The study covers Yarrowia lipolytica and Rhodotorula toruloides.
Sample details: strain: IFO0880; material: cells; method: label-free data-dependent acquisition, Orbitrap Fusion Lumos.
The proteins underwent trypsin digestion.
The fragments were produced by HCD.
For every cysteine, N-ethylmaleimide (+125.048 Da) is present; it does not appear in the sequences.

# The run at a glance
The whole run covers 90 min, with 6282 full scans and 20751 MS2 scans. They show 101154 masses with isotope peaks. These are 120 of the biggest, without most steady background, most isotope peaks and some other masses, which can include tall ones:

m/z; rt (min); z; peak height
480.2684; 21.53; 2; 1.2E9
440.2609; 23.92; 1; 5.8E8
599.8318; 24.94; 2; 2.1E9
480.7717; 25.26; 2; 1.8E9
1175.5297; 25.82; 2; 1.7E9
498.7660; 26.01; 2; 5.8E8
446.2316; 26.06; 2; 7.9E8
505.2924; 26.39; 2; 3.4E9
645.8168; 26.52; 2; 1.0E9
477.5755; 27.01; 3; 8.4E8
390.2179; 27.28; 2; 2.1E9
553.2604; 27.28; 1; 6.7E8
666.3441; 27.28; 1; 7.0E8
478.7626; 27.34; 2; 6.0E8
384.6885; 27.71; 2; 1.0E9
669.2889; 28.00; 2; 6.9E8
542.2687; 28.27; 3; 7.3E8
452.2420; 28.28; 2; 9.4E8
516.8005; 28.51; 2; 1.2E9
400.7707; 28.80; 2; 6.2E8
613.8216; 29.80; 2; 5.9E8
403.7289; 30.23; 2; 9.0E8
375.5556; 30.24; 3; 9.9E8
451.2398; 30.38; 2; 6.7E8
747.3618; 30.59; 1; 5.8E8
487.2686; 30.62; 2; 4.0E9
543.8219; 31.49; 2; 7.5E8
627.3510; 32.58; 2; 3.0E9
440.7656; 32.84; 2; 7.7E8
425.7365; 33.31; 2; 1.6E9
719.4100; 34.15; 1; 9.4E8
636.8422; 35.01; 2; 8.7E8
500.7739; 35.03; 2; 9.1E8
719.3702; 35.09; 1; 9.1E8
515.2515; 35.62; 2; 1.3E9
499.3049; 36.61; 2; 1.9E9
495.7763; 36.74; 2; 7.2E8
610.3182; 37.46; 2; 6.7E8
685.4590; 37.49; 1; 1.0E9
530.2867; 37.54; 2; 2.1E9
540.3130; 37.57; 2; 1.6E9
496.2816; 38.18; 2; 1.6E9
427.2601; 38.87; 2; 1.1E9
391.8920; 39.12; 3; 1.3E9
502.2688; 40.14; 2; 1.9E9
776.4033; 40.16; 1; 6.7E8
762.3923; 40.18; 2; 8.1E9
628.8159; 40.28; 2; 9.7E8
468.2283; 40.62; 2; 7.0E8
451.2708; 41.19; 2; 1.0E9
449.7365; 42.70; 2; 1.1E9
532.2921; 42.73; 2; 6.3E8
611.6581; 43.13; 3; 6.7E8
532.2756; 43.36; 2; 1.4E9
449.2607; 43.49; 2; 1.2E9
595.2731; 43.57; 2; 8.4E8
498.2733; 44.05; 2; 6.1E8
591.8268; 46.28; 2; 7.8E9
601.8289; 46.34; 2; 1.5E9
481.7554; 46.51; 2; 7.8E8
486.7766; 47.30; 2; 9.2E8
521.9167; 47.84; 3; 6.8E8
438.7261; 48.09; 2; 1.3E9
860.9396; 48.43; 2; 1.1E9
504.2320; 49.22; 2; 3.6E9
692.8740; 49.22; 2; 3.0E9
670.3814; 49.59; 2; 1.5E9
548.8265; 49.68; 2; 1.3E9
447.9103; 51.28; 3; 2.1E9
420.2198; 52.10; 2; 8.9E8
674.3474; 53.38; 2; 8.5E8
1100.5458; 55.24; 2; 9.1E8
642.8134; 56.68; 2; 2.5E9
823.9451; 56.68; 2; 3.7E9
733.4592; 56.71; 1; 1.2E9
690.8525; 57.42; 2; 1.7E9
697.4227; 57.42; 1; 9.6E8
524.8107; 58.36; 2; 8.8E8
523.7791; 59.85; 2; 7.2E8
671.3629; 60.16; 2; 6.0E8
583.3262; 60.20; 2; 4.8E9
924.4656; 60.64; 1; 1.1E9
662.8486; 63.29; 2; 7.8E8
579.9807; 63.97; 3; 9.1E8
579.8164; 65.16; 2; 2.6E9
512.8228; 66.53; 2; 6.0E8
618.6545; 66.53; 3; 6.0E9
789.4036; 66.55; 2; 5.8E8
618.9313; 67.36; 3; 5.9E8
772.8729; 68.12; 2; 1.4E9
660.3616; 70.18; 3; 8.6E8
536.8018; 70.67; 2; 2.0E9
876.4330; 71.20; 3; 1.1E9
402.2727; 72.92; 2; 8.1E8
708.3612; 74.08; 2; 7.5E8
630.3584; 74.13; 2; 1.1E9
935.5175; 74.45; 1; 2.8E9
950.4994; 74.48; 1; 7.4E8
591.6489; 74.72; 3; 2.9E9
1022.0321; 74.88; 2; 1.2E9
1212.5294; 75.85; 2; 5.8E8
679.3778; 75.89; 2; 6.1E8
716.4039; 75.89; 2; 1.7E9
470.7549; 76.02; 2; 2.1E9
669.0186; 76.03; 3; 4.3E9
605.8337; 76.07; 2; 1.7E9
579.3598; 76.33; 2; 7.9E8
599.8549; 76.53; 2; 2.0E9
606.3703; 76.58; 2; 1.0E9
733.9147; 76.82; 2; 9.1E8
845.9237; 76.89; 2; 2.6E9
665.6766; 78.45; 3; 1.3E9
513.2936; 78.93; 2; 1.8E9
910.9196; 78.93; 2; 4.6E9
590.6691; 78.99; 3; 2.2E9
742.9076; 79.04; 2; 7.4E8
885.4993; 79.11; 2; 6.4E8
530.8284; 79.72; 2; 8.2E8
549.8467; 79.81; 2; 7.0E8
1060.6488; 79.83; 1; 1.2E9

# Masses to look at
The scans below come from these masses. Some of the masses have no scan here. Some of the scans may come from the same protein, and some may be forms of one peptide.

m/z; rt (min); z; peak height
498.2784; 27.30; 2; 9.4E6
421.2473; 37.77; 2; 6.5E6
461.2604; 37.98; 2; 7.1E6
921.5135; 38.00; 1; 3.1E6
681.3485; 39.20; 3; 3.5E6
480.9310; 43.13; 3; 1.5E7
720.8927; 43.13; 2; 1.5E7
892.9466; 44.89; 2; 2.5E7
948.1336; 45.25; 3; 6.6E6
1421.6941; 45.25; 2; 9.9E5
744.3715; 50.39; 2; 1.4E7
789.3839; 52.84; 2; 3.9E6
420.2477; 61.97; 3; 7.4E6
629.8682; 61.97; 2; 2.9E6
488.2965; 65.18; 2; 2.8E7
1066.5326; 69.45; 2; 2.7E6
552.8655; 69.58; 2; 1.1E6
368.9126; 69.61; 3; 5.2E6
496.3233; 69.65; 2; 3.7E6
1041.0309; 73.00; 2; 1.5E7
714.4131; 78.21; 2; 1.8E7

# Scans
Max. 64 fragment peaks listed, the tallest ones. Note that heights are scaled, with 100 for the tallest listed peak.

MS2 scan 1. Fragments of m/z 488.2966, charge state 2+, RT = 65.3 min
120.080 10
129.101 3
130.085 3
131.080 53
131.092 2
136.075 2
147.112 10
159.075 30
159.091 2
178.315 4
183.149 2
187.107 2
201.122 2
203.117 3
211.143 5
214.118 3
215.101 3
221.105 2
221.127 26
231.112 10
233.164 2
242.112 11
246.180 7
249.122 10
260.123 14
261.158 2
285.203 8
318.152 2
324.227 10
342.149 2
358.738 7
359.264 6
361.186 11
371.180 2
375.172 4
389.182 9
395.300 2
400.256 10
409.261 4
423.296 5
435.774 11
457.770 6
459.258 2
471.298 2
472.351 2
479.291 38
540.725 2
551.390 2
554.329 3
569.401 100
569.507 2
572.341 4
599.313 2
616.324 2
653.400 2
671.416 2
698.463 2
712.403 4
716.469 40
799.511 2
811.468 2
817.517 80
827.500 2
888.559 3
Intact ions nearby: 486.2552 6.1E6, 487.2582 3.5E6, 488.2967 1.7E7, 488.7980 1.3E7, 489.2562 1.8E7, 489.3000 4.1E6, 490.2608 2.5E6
Labelled peaks: y(1)+ = 147.11, y(2)+ = 246.18, y(3)+ = 359.26, y(4)+ = 472.35, y(5)+ = 569.40, y(5)++ = 285.20, y(6)+ = 716.47, y(6)++ = 358.74, y(7)+ = 817.52, y(7)++ = 409.26, y(8)+ = 888.56, b(2)+ = 159.08, b(3)+ = 260.12, y(1)-H2O+ = 129.10, y(1)-NH3+ = 130.09, y(7)-H2O+ = 799.51, y(7)-H2O++ = 400.26, y(8)-H2O++ = 435.77, b(3)-H2O+ = 242.11, b(4)-H2O+ = 389.18, b(6)-H2O+ = 599.31, b(7)-H2O+ = 712.40, b(8)-H2O+ = 811.47, a(2)+ = 131.08, parent-H2O++ = 479.29, PL-CO internal = 183.15, PL internal = 211.14, TF-CO internal = 221.13, TF-H2O internal = 231.11, TF internal = 249.12, PLI internal = 324.23, PLIV internal = 423.30, TFPL internal = 459.26, FPLI internal = 471.30, immonium F = 120.08
Peptide call: SATFPLIVK
Probability: 99%
From: RNA helicase (FGENESH: predicted gene_18.30, A0A0K3CR90)

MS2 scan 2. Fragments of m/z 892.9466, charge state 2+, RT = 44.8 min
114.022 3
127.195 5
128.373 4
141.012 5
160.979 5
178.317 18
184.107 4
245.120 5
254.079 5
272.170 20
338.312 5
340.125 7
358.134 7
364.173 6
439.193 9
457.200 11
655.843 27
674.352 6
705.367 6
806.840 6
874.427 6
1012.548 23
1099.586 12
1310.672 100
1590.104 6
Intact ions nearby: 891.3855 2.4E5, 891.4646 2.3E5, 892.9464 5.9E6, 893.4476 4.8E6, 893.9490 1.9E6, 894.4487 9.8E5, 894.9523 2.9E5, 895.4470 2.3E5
Labelled peaks: y(6)+ = 674.35, y(9)+ = 1012.55, y(10)+ = 1099.59, y(12)+ = 1310.67, y(12)++ = 655.84, y(13)++ = 705.37, y(2)-NH3+ = 245.12, b(5)-H2O+ = 358.13, b(6)-H2O+ = 457.20
Peptide call: SGSGSVPNSPQININASR
Probability: 90%
From: Sec7 domain-containing protein (AAT19DRAFT_13738, A0A2T0ACF8)

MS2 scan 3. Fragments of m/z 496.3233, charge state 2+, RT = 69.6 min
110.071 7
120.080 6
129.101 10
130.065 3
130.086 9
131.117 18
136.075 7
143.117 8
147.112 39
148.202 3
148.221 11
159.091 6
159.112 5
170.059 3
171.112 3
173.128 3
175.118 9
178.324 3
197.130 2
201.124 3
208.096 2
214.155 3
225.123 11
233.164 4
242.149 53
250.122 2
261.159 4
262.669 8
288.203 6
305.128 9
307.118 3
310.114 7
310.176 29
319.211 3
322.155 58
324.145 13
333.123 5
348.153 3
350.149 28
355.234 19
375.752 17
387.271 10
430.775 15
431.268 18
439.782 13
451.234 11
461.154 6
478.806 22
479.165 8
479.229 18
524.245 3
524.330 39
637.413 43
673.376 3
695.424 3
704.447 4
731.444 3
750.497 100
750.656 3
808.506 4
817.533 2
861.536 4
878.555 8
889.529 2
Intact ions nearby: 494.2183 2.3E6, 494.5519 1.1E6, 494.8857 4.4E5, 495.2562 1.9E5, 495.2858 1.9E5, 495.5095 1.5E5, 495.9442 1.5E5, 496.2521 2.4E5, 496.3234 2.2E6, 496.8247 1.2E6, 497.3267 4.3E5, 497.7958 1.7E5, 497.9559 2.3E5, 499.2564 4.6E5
Labelled peaks: y(1)+ = 175.12, y(2)+ = 288.20, y(3)+ = 387.27, y(4)+ = 524.33, y(4)++ = 262.67, y(5)+ = 637.41, y(5)++ = 319.21, y(6)+ = 750.50, y(6)++ = 375.75, y(7)+ = 878.56, y(7)++ = 439.78, b(2)+ = 242.15, b(3)+ = 355.23, b(6)+ = 704.45, b(7)+ = 817.53, y(7)-NH3+ = 861.54, y(7)-NH3++ = 431.27, b(2)-NH3+ = 225.12, a(2)+ = 214.16, immonium H = 110.07
Peptide call: LQLLHVLR
Probability: 99%
From: HECT-type E3 ubiquitin transferase (FGENESH: predicted gene_1.791, A0A0K3C8X7)

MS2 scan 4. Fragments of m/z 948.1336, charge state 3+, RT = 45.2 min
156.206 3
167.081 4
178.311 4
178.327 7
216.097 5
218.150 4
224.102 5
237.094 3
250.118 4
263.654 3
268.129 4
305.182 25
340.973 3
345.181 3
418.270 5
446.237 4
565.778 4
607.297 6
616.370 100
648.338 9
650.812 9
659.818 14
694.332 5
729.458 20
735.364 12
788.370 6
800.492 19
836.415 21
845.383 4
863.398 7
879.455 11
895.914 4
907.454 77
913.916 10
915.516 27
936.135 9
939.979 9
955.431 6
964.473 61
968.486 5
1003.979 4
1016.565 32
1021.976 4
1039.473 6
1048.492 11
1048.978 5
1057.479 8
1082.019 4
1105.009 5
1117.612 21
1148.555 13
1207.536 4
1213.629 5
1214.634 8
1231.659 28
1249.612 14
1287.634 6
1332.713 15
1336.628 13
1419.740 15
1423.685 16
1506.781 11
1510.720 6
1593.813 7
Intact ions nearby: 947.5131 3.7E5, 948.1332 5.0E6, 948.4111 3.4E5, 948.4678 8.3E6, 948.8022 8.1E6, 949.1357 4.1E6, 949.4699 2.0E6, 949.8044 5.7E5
Labelled peaks: y(2)+ = 218.15, y(3)+ = 305.18, y(4)+ = 418.27, y(6)+ = 616.37, y(7)+ = 729.46, y(8)+ = 800.49, y(9)+ = 915.52, y(10)+ = 1016.57, y(11)+ = 1117.61, y(12)+ = 1231.66, y(13)+ = 1332.71, y(14)+ = 1419.74, y(15)+ = 1506.78, y(16)+ = 1593.81, y(19)++ = 939.98, y(20)++ = 968.49, y(21)++ = 1003.98, b(4)+ = 446.24, b(6)+ = 648.34, b(7)+ = 735.36, b(8)+ = 836.42, b(9)+ = 907.45, b(10)+ = 964.47, b(12)+ = 1148.56, b(13)+ = 1249.61, b(14)+ = 1336.63, b(15)+ = 1423.69, b(16)+ = 1510.72, b(18)++ = 863.40, b(19)++ = 913.92, b(21)++ = 1021.98, b(22)++ = 1057.48, y(12)-H2O+ = 1213.63, y(12)-NH3+ = 1214.63, b(12)-H2O++ = 565.78, b(14)-H2O++ = 659.82, b(20)-H2O++ = 955.43, b(22)-H2O++ = 1048.49, b(22)-NH3++ = 1048.98, b(23)-H2O++ = 1105.01, a(9)+ = 879.46, TN internal = 216.10
Peptide call: RTSTTTSTAGPSTSSSTNTTDALPTLSAK
Probability: 99%
From: HECT-type E3 ubiquitin transferase (FGENESH: predicted gene_1.791, A0A0K3C8X7)

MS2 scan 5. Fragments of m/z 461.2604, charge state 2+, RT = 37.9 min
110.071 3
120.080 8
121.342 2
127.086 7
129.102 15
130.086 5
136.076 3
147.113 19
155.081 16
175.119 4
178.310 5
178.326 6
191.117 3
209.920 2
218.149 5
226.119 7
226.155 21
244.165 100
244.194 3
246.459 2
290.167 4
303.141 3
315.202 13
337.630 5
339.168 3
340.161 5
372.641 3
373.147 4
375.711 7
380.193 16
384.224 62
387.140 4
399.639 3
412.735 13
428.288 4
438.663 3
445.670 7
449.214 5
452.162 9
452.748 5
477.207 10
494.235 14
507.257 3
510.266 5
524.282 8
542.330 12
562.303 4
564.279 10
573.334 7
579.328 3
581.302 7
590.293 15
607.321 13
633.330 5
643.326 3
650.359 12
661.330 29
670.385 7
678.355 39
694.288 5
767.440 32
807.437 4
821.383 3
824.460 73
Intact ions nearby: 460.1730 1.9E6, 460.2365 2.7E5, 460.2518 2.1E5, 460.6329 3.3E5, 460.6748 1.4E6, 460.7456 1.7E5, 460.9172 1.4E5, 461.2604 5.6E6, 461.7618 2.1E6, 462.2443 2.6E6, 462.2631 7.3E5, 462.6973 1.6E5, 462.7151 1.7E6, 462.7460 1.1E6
Labelled peaks: y(1)+ = 147.11, y(2)+ = 244.17, y(3)+ = 315.20, y(4)+ = 428.29, b(5)+ = 494.24, b(6)+ = 607.32, b(7)+ = 678.36, y(1)-H2O+ = 129.10, y(1)-NH3+ = 130.09, y(2)-H2O+ = 226.16, a(6)+ = 579.33, a(7)+ = 650.36, parent-NH3++ = 452.75, immonium H = 110.07
Peptide call: DAHVAIAPK
Probability: 95%
From: Enoyl reductase (ER) domain-containing protein (B0I71DRAFT_132541, A0A1D8NHI6, Yarrowia lipolytica)

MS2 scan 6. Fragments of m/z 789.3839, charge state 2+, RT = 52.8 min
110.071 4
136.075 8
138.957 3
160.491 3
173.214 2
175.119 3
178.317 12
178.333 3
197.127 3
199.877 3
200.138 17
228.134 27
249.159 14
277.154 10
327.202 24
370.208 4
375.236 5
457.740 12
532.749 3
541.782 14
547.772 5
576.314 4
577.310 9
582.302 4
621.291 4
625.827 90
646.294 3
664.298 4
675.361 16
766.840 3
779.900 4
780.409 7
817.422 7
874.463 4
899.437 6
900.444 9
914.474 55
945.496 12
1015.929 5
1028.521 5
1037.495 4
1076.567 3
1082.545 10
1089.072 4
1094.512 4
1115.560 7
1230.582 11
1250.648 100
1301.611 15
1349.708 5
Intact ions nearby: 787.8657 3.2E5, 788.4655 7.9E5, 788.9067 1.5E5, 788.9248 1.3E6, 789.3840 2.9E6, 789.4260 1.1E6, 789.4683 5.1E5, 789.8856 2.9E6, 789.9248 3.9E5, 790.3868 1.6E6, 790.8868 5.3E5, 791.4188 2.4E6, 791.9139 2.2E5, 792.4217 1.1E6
Labelled peaks: none made
Peptide call: no reliable match
A peptide near this m/z would explain some peaks: NLVPAHAEQELLSR, charge 2, m/z 788.92; its peaks: y(1)+ = 175.12, b(2)+ = 228.13, b(3)+ = 327.20, y(3)+ = 375.24, y(7)+ = 874.46, y(8)+ = 945.50, y(11)+ = 1250.65, y(12)+ = 1349.71

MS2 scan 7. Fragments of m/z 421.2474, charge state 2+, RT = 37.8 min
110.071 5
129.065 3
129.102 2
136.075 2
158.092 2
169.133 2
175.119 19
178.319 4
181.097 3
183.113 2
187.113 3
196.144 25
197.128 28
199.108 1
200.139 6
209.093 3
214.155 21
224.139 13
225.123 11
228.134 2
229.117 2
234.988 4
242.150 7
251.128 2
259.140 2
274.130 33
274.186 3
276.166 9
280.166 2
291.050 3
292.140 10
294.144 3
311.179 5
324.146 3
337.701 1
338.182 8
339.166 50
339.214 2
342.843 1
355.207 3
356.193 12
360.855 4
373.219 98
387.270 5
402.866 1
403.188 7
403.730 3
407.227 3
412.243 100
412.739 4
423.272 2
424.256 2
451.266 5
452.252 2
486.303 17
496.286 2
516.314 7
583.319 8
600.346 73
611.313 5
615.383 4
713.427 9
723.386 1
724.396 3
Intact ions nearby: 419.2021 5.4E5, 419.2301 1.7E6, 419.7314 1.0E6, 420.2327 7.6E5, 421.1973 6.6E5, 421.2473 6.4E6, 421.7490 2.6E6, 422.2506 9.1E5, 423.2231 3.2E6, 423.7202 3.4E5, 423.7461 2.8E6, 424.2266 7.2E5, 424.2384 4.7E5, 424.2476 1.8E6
Labelled peaks: y(1)+ = 175.12, y(2)+ = 276.17, y(3)+ = 373.22, y(4)+ = 486.30, y(5)+ = 600.35, y(6)+ = 713.43, b(2)+ = 242.15, b(3)+ = 356.19, y(1)-NH3+ = 158.09, y(2)-NH3+ = 259.14, y(3)-H2O+ = 355.21, y(5)-NH3+ = 583.32, b(2)-H2O+ = 224.14, b(2)-NH3+ = 225.12, b(3)-H2O+ = 338.18, b(3)-NH3+ = 339.17, b(4)-H2O+ = 451.27, b(4)-NH3+ = 452.25, a(2)+ = 214.16, parent-H2O++ = 412.24, PT-H2O internal = 181.10, PT internal = 199.11, LN-CO internal = 200.14, LN internal = 228.13
Peptide call: QLNLPTR
Probability: 99%
From: RNA helicase (FGENESH: predicted gene_18.30, A0A0K3CR90)

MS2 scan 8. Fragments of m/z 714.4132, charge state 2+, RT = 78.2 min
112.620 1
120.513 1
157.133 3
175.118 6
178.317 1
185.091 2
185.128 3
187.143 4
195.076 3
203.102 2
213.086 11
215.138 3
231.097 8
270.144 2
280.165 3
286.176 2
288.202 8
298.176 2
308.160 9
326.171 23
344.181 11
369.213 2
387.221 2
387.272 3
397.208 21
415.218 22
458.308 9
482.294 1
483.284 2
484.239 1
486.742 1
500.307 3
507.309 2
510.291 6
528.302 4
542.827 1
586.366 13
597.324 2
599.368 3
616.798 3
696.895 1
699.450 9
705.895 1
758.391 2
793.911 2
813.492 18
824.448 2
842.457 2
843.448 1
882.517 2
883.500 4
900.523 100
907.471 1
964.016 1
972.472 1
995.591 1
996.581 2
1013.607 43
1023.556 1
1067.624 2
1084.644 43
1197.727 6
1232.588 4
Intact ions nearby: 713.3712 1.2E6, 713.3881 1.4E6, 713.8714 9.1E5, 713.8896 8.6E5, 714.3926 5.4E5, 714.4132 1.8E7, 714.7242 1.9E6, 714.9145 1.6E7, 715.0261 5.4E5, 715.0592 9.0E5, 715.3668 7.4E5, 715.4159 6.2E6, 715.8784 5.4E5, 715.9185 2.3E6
Labelled peaks: y(1)+ = 175.12, y(2)+ = 288.20, y(3)+ = 387.27, y(4)+ = 458.31, y(5)+ = 586.37, y(6)+ = 699.45, y(7)+ = 813.49, y(8)+ = 900.52, y(9)+ = 1013.61, y(9)++ = 507.31, y(10)+ = 1084.64, y(10)++ = 542.83, y(11)+ = 1197.73, y(11)++ = 599.37, b(2)+ = 231.10, b(3)+ = 344.18, b(4)+ = 415.22, b(5)+ = 528.30, b(8)+ = 842.46, y(8)-H2O+ = 882.52, y(8)-NH3+ = 883.50, y(9)-H2O+ = 995.59, y(9)-NH3+ = 996.58, y(10)-NH3+ = 1067.62, b(2)-H2O+ = 213.09, b(3)-H2O+ = 326.17, b(4)-H2O+ = 397.21, b(5)-H2O+ = 510.29, b(6)-H2O+ = 597.32, b(8)-H2O+ = 824.45, a(2)+ = 203.10, a(4)+ = 387.22, a(5)+ = 500.31, parent-NH3++ = 705.90, IA-CO internal = 157.13, IA internal = 185.13, TI-CO internal = 187.14, TI internal = 215.14, TIA internal = 286.18
Peptide call: ETIAISNLQAVLR
Probability: 99%
From: FGENESH: predicted gene_14.8 protein (FGENESH: predicted gene_14.8, A0A0K3CPG8)

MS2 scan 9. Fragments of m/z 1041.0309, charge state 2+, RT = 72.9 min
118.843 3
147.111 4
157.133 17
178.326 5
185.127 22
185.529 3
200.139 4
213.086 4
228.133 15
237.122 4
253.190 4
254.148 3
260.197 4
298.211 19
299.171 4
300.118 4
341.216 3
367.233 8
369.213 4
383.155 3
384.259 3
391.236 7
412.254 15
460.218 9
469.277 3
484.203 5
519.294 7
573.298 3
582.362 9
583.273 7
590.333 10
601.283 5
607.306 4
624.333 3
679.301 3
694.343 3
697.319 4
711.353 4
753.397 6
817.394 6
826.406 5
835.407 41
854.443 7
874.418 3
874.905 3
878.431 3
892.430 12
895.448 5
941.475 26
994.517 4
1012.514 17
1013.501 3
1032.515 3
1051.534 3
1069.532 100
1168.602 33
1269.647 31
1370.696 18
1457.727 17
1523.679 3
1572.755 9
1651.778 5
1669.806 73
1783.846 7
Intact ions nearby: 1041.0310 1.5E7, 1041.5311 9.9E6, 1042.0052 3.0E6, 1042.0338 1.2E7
Labelled peaks: y(1)+ = 147.11, y(2)+ = 260.20, y(3)+ = 391.24, y(4)+ = 519.29, y(5)+ = 590.33, y(6)+ = 753.40, y(7)+ = 854.44, y(8)+ = 941.48, y(11)+ = 1168.60, y(12)+ = 1269.65, y(13)+ = 1370.70, y(14)+ = 1457.73, y(15)+ = 1572.76, y(16)+ = 1669.81, y(16)++ = 835.41, y(17)+ = 1783.85, y(17)++ = 892.43, b(2)+ = 185.13, b(3)+ = 298.21, b(4)+ = 412.25, b(6)+ = 624.33, y(16)-H2O++ = 826.41, b(6)-NH3+ = 607.31, b(7)-NH3+ = 694.34, b(9)-H2O+ = 895.45, b(10)-H2O+ = 994.52, b(11)-H2O+ = 1051.53, a(2)+ = 157.13, a(4)+ = 384.26, parent-NH3++ = 1032.52, LN-CO internal = 200.14, PD internal = 213.09, LN internal = 228.13, PDS internal = 300.12, LLN internal = 341.22, PDSTTV internal = 601.28
Peptide call: ALLNPDSTTVGASTYAQMLK
Probability: 99%
From: HECT-type E3 ubiquitin transferase (FGENESH: predicted gene_1.791, A0A0K3C8X7)

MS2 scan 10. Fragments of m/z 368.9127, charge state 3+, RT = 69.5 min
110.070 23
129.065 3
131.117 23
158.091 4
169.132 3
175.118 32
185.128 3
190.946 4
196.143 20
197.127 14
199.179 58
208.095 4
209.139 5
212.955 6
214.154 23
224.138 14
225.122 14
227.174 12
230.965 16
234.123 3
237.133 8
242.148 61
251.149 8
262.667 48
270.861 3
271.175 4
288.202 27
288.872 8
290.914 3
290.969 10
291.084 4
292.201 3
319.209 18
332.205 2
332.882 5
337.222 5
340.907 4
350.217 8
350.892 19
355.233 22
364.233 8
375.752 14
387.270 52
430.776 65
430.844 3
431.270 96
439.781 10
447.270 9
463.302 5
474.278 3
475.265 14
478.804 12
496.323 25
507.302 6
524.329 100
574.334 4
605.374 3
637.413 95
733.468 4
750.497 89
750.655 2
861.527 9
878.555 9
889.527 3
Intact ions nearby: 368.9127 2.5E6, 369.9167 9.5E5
Compared with scan 3, the neutral mass is about 113.08 Da heavier. Recurring here: that scan's y(4)+, y(4)++, y(5)+, y(5)++, y(6)+, y(6)++, y(7)+ and y(7)++. Shifted by that mass: that scan's b(2)+ to 355.23 (b(3)+ here).
Labelled peaks: y(1)+ = 175.12, y(2)+ = 288.20, y(3)+ = 387.27, y(4)+ = 524.33, y(4)++ = 262.67, y(5)+ = 637.41, y(5)++ = 319.21, y(6)+ = 750.50, y(6)++ = 375.75, y(7)+ = 878.56, y(7)++ = 439.78, y(8)++ = 496.32, b(2)+ = 227.17, b(3)+ = 355.23, y(1)-NH3+ = 158.09, y(2)-NH3+ = 271.18, y(4)-NH3+ = 507.30, y(6)-NH3+ = 733.47, y(7)-NH3+ = 861.53, y(7)-NH3++ = 431.27, b(3)-H2O+ = 337.22, a(2)+ = 199.18, HV-CO internal = 209.14, LQ-CO internal = 214.15, HV internal = 237.13, LQ internal = 242.15, LH internal = 251.15, LHV internal = 350.22, LLH internal = 364.23, LLHV internal = 463.30, immonium H = 110.07
Peptide call: ILQLLHVLR
Probability: 99%
From: HECT-type E3 ubiquitin transferase (FGENESH: predicted gene_1.791, A0A0K3C8X7)

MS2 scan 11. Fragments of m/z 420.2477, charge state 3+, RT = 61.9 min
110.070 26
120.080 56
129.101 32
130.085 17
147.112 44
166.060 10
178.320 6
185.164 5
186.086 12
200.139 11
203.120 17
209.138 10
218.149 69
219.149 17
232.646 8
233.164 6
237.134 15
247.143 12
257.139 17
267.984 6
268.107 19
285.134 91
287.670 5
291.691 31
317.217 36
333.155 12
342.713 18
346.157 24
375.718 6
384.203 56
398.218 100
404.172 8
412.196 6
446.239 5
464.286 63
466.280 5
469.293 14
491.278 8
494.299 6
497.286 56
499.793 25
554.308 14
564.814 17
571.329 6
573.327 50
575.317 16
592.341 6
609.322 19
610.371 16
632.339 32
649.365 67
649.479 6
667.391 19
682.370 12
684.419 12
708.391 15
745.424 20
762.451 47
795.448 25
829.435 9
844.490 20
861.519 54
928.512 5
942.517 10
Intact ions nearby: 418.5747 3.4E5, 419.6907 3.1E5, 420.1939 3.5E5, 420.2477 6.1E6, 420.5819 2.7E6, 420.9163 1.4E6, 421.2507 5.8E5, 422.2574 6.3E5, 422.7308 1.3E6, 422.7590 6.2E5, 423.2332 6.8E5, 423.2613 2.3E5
Labelled peaks: y(1)+ = 147.11, y(2)+ = 218.15, y(3)+ = 317.22, y(4)+ = 464.29, y(4)++ = 232.65, y(5)+ = 592.34, y(6)+ = 649.37, y(7)+ = 762.45, y(8)+ = 861.52, y(9)++ = 499.79, y(10)++ = 573.33, b(3)+ = 398.22, b(4)+ = 497.29, b(5)+ = 610.37, b(6)+ = 667.39, b(7)+ = 795.45, b(8)+ = 942.52, y(1)-H2O+ = 129.10, y(1)-NH3+ = 130.09, y(2)-H2O+ = 200.14, y(5)-NH3+ = 575.32, y(6)-NH3+ = 632.34, y(7)-NH3+ = 745.42, y(8)-NH3+ = 844.49, y(9)-NH3++ = 491.28, y(10)-NH3++ = 564.81, a(2)+ = 233.16, a(4)+ = 469.29, GQ internal = 186.09, HV-CO internal = 209.14, FV-CO internal = 219.15, HV internal = 237.13, FV internal = 247.14, FH-CO internal = 257.14, FH internal = 285.13, GQF internal = 333.16, FHV internal = 384.20, LGQF internal = 446.24, immonium H = 110.07, immonium F = 120.08
Peptide call: IFHVLGQFVAK
Probability: 99%
From: HECT-type E3 ubiquitin transferase (FGENESH: predicted gene_1.791, A0A0K3C8X7)

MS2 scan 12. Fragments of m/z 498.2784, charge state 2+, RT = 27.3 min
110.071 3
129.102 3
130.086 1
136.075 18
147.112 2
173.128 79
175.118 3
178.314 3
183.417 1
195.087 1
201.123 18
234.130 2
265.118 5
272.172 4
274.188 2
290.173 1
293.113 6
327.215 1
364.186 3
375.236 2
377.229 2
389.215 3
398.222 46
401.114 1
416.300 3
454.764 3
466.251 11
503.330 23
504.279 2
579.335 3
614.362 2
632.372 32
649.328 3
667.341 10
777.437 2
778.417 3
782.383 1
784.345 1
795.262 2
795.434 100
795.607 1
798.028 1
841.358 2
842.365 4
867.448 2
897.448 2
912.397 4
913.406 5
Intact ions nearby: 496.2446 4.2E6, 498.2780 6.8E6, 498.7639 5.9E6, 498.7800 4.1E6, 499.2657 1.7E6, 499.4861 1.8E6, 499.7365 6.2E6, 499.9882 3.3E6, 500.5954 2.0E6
Labelled peaks: y(1)+ = 147.11, y(3)+ = 416.30, y(4)+ = 503.33, y(5)+ = 632.37, y(6)+ = 795.43, y(6)++ = 398.22, y(7)++ = 454.76, b(2)+ = 201.12, b(3)+ = 364.19, y(1)-H2O+ = 129.10, y(1)-NH3+ = 130.09, y(5)-H2O+ = 614.36, y(6)-H2O++ = 389.22, a(2)+ = 173.13, YE-CO internal = 265.12, YE internal = 293.11, immonium Y = 136.08
Peptide call: SIYESIRK
Probability: 95%
From: Sec7 domain-containing protein (AAT19DRAFT_13738, A0A2T0ACF8)

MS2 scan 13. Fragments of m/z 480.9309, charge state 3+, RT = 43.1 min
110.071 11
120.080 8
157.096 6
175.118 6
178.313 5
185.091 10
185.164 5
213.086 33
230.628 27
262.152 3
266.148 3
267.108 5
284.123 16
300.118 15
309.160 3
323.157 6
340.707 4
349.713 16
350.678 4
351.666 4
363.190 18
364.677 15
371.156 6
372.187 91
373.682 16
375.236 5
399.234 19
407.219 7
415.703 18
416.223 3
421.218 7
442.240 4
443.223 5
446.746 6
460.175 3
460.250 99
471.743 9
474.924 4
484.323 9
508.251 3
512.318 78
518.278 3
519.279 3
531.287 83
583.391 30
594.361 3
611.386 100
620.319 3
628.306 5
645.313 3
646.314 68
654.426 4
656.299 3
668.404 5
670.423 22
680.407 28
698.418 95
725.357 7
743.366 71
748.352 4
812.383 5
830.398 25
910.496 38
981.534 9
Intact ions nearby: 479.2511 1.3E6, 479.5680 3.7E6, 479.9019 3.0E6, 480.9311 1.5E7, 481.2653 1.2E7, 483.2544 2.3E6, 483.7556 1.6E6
Labelled peaks: y(1)+ = 175.12, y(2)+ = 262.15, y(4)+ = 460.25, y(4)++ = 230.63, y(5)+ = 531.29, y(5)++ = 266.15, y(6)+ = 646.31, y(7)+ = 743.37, y(7)++ = 372.19, y(8)+ = 830.40, y(8)++ = 415.70, b(3)+ = 399.23, b(4)+ = 512.32, b(5)+ = 611.39, b(6)+ = 698.42, b(6)++ = 349.71, b(8)+ = 910.50, b(9)+ = 981.53, y(4)-H2O+ = 442.24, y(4)-NH3+ = 443.22, y(6)-H2O+ = 628.31, y(7)-H2O+ = 725.36, y(8)-H2O+ = 812.38, b(5)-NH3+ = 594.36, b(6)-H2O+ = 680.41, b(6)-H2O++ = 340.71, b(8)-H2O++ = 446.75, a(4)+ = 484.32, a(5)+ = 583.39, a(6)+ = 670.42, parent-H2O+++ = 474.92, SP-CO internal = 157.10, SP internal = 185.09, PD internal = 213.09, PDA internal = 284.12, SPD internal = 300.12, SPDA internal = 371.16
Peptide call: RLELVSPDAPTSR
Probability: 99%
From: HECT-type E3 ubiquitin transferase (FGENESH: predicted gene_1.791, A0A0K3C8X7)

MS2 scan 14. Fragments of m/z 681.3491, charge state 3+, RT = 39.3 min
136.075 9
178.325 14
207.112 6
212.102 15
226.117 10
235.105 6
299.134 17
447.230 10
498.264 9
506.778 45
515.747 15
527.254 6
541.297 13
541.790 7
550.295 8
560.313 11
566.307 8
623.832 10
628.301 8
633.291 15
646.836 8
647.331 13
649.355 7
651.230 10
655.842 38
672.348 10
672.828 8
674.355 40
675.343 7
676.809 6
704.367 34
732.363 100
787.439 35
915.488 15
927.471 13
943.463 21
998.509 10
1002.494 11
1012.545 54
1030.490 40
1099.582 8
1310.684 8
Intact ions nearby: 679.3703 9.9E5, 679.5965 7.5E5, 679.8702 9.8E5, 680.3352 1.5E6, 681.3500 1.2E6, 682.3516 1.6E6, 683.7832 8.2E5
Against scan 2, this peptide measures about 257.15 Da heavier. Shared peaks include that scan's y(6)+, y(9)+, y(10)+, y(12)+ and y(12)++.
Labelled peaks: y(4)+ = 447.23, y(5)+ = 560.31, y(6)+ = 674.36, y(7)+ = 787.44, y(8)+ = 915.49, y(9)+ = 1012.55, y(9)++ = 506.78, y(10)+ = 1099.58, y(10)++ = 550.30, y(12)+ = 1310.68, y(12)++ = 655.84, b(7)+ = 633.29, b(8)+ = 732.36, b(10)+ = 943.46, b(11)+ = 1030.49, b(11)++ = 515.75, b(13)++ = 628.30, y(9)-NH3++ = 498.26, y(10)-H2O++ = 541.30, y(12)-H2O++ = 646.84, y(12)-NH3++ = 647.33, a(8)+ = 704.37, a(11)+ = 1002.49, parent-H2O+++ = 675.34, PN internal = 212.10, PQ internal = 226.12, PNS internal = 299.13
Peptide call: TRSGSGSVPNSPQININASR
Probability: 90%
From: Sec7 domain-containing protein (AAT19DRAFT_13738, A0A2T0ACF8)

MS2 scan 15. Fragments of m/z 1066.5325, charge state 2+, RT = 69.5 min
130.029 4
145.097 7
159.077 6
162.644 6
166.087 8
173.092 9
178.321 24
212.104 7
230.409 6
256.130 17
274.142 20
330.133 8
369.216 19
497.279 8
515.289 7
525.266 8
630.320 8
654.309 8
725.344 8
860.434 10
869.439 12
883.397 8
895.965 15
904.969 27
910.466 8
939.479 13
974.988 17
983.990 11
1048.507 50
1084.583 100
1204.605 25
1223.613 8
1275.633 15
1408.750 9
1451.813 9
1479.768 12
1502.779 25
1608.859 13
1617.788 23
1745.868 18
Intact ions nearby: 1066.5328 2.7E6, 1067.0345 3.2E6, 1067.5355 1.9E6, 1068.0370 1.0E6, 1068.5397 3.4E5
Labelled peaks: y(1)+ = 166.09, y(11)+ = 1048.51, y(12)+ = 1204.61, y(13)+ = 1275.63, y(16)+ = 1502.78, y(17)+ = 1617.79, y(18)+ = 1745.87, b(2)+ = 173.09, b(3)+ = 274.14, b(5)+ = 515.29, b(6)+ = 630.32, b(11)+ = 1084.58, b(15)+ = 1408.75, b(16)+ = 1479.77, b(17)+ = 1608.86, b(18)++ = 869.44, b(19)++ = 904.97, b(21)++ = 983.99, b(3)-H2O+ = 256.13, b(4)-H2O+ = 369.22, b(5)-H2O+ = 497.28, b(10)-H2O+ = 910.47, b(18)-H2O++ = 860.43, b(19)-H2O++ = 895.97, b(20)-H2O++ = 939.48, b(21)-H2O++ = 974.99, a(2)+ = 145.10, a(16)+ = 1451.81, AS internal = 159.08, PGG internal = 212.10, AEE internal = 330.13
Peptide call: TATLQDGGLARPGGLAEEASAF
Probability: 99%
From: Sec7 domain-containing protein (AAT19DRAFT_13738, A0A2T0ACF8)

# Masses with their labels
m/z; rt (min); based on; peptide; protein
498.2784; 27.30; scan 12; SIYESIRK; Sec7 domain-containing protein (A0A2T0ACF8)
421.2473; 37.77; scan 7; QLNLPTR; RNA helicase (A0A0K3CR90)
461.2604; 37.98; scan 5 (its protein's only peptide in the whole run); DAHVAIAPK; Enoyl reductase (ER) domain-containing protein (A0A1D8NHI6) (rests on one peptide)
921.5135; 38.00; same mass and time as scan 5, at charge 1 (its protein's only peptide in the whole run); DAHVAIAPK; Enoyl reductase (ER) domain-containing protein (A0A1D8NHI6) (rests on one peptide)
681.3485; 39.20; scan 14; TRSGSGSVPNSPQININASR; Sec7 domain-containing protein (A0A2T0ACF8)
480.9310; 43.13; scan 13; RLELVSPDAPTSR; HECT-type E3 ubiquitin transferase (A0A0K3C8X7)
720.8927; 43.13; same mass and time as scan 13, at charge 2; RLELVSPDAPTSR; HECT-type E3 ubiquitin transferase (A0A0K3C8X7)
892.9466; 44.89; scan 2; SGSGSVPNSPQININASR; Sec7 domain-containing protein (A0A2T0ACF8)
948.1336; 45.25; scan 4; RTSTTTSTAGPSTSSSTNTTDALPTLSAK; HECT-type E3 ubiquitin transferase (A0A0K3C8X7)
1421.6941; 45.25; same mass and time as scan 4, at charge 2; RTSTTTSTAGPSTSSSTNTTDALPTLSAK; HECT-type E3 ubiquitin transferase (A0A0K3C8X7)
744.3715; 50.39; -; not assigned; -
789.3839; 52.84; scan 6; not assigned; -
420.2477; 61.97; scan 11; IFHVLGQFVAK; HECT-type E3 ubiquitin transferase (A0A0K3C8X7)
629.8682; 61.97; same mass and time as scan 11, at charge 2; IFHVLGQFVAK; HECT-type E3 ubiquitin transferase (A0A0K3C8X7)
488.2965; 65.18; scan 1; SATFPLIVK; RNA helicase (A0A0K3CR90)
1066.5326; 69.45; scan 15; TATLQDGGLARPGGLAEEASAF; Sec7 domain-containing protein (A0A2T0ACF8)
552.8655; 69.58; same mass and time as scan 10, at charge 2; ILQLLHVLR; HECT-type E3 ubiquitin transferase (A0A0K3C8X7)
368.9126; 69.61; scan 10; ILQLLHVLR; HECT-type E3 ubiquitin transferase (A0A0K3C8X7)
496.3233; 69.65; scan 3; LQLLHVLR; HECT-type E3 ubiquitin transferase (A0A0K3C8X7)
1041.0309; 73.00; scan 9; ALLNPDSTTVGASTYAQMLK; HECT-type E3 ubiquitin transferase (A0A0K3C8X7)
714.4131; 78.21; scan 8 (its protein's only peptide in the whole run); ETIAISNLQAVLR; FGENESH: predicted gene_14.8 protein (A0A0K3CPG8) (rests on one peptide)

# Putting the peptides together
- Scans 1 and 7: 2 peptides of RNA helicase (FGENESH: predicted gene_18.30, A0A0K3CR90). These scans cover residues 21-27 and 222-230 of its 557 residues.
- Scans 2, 12, 14 and 15: 4 peptides of Sec7 domain-containing protein (AAT19DRAFT_13738, A0A2T0ACF8). These scans cover residues 2-23, 793-800 and 1097-1116 of its 1599 residues.
- Scans 3, 4, 9, 10, 11 and 13: 6 peptides of HECT-type E3 ubiquitin transferase (FGENESH: predicted gene_1.791, A0A0K3C8X7). These scans cover residues 66-94, 629-648, 855-867, 1553-1561 and 1770-1780 of its 2059 residues.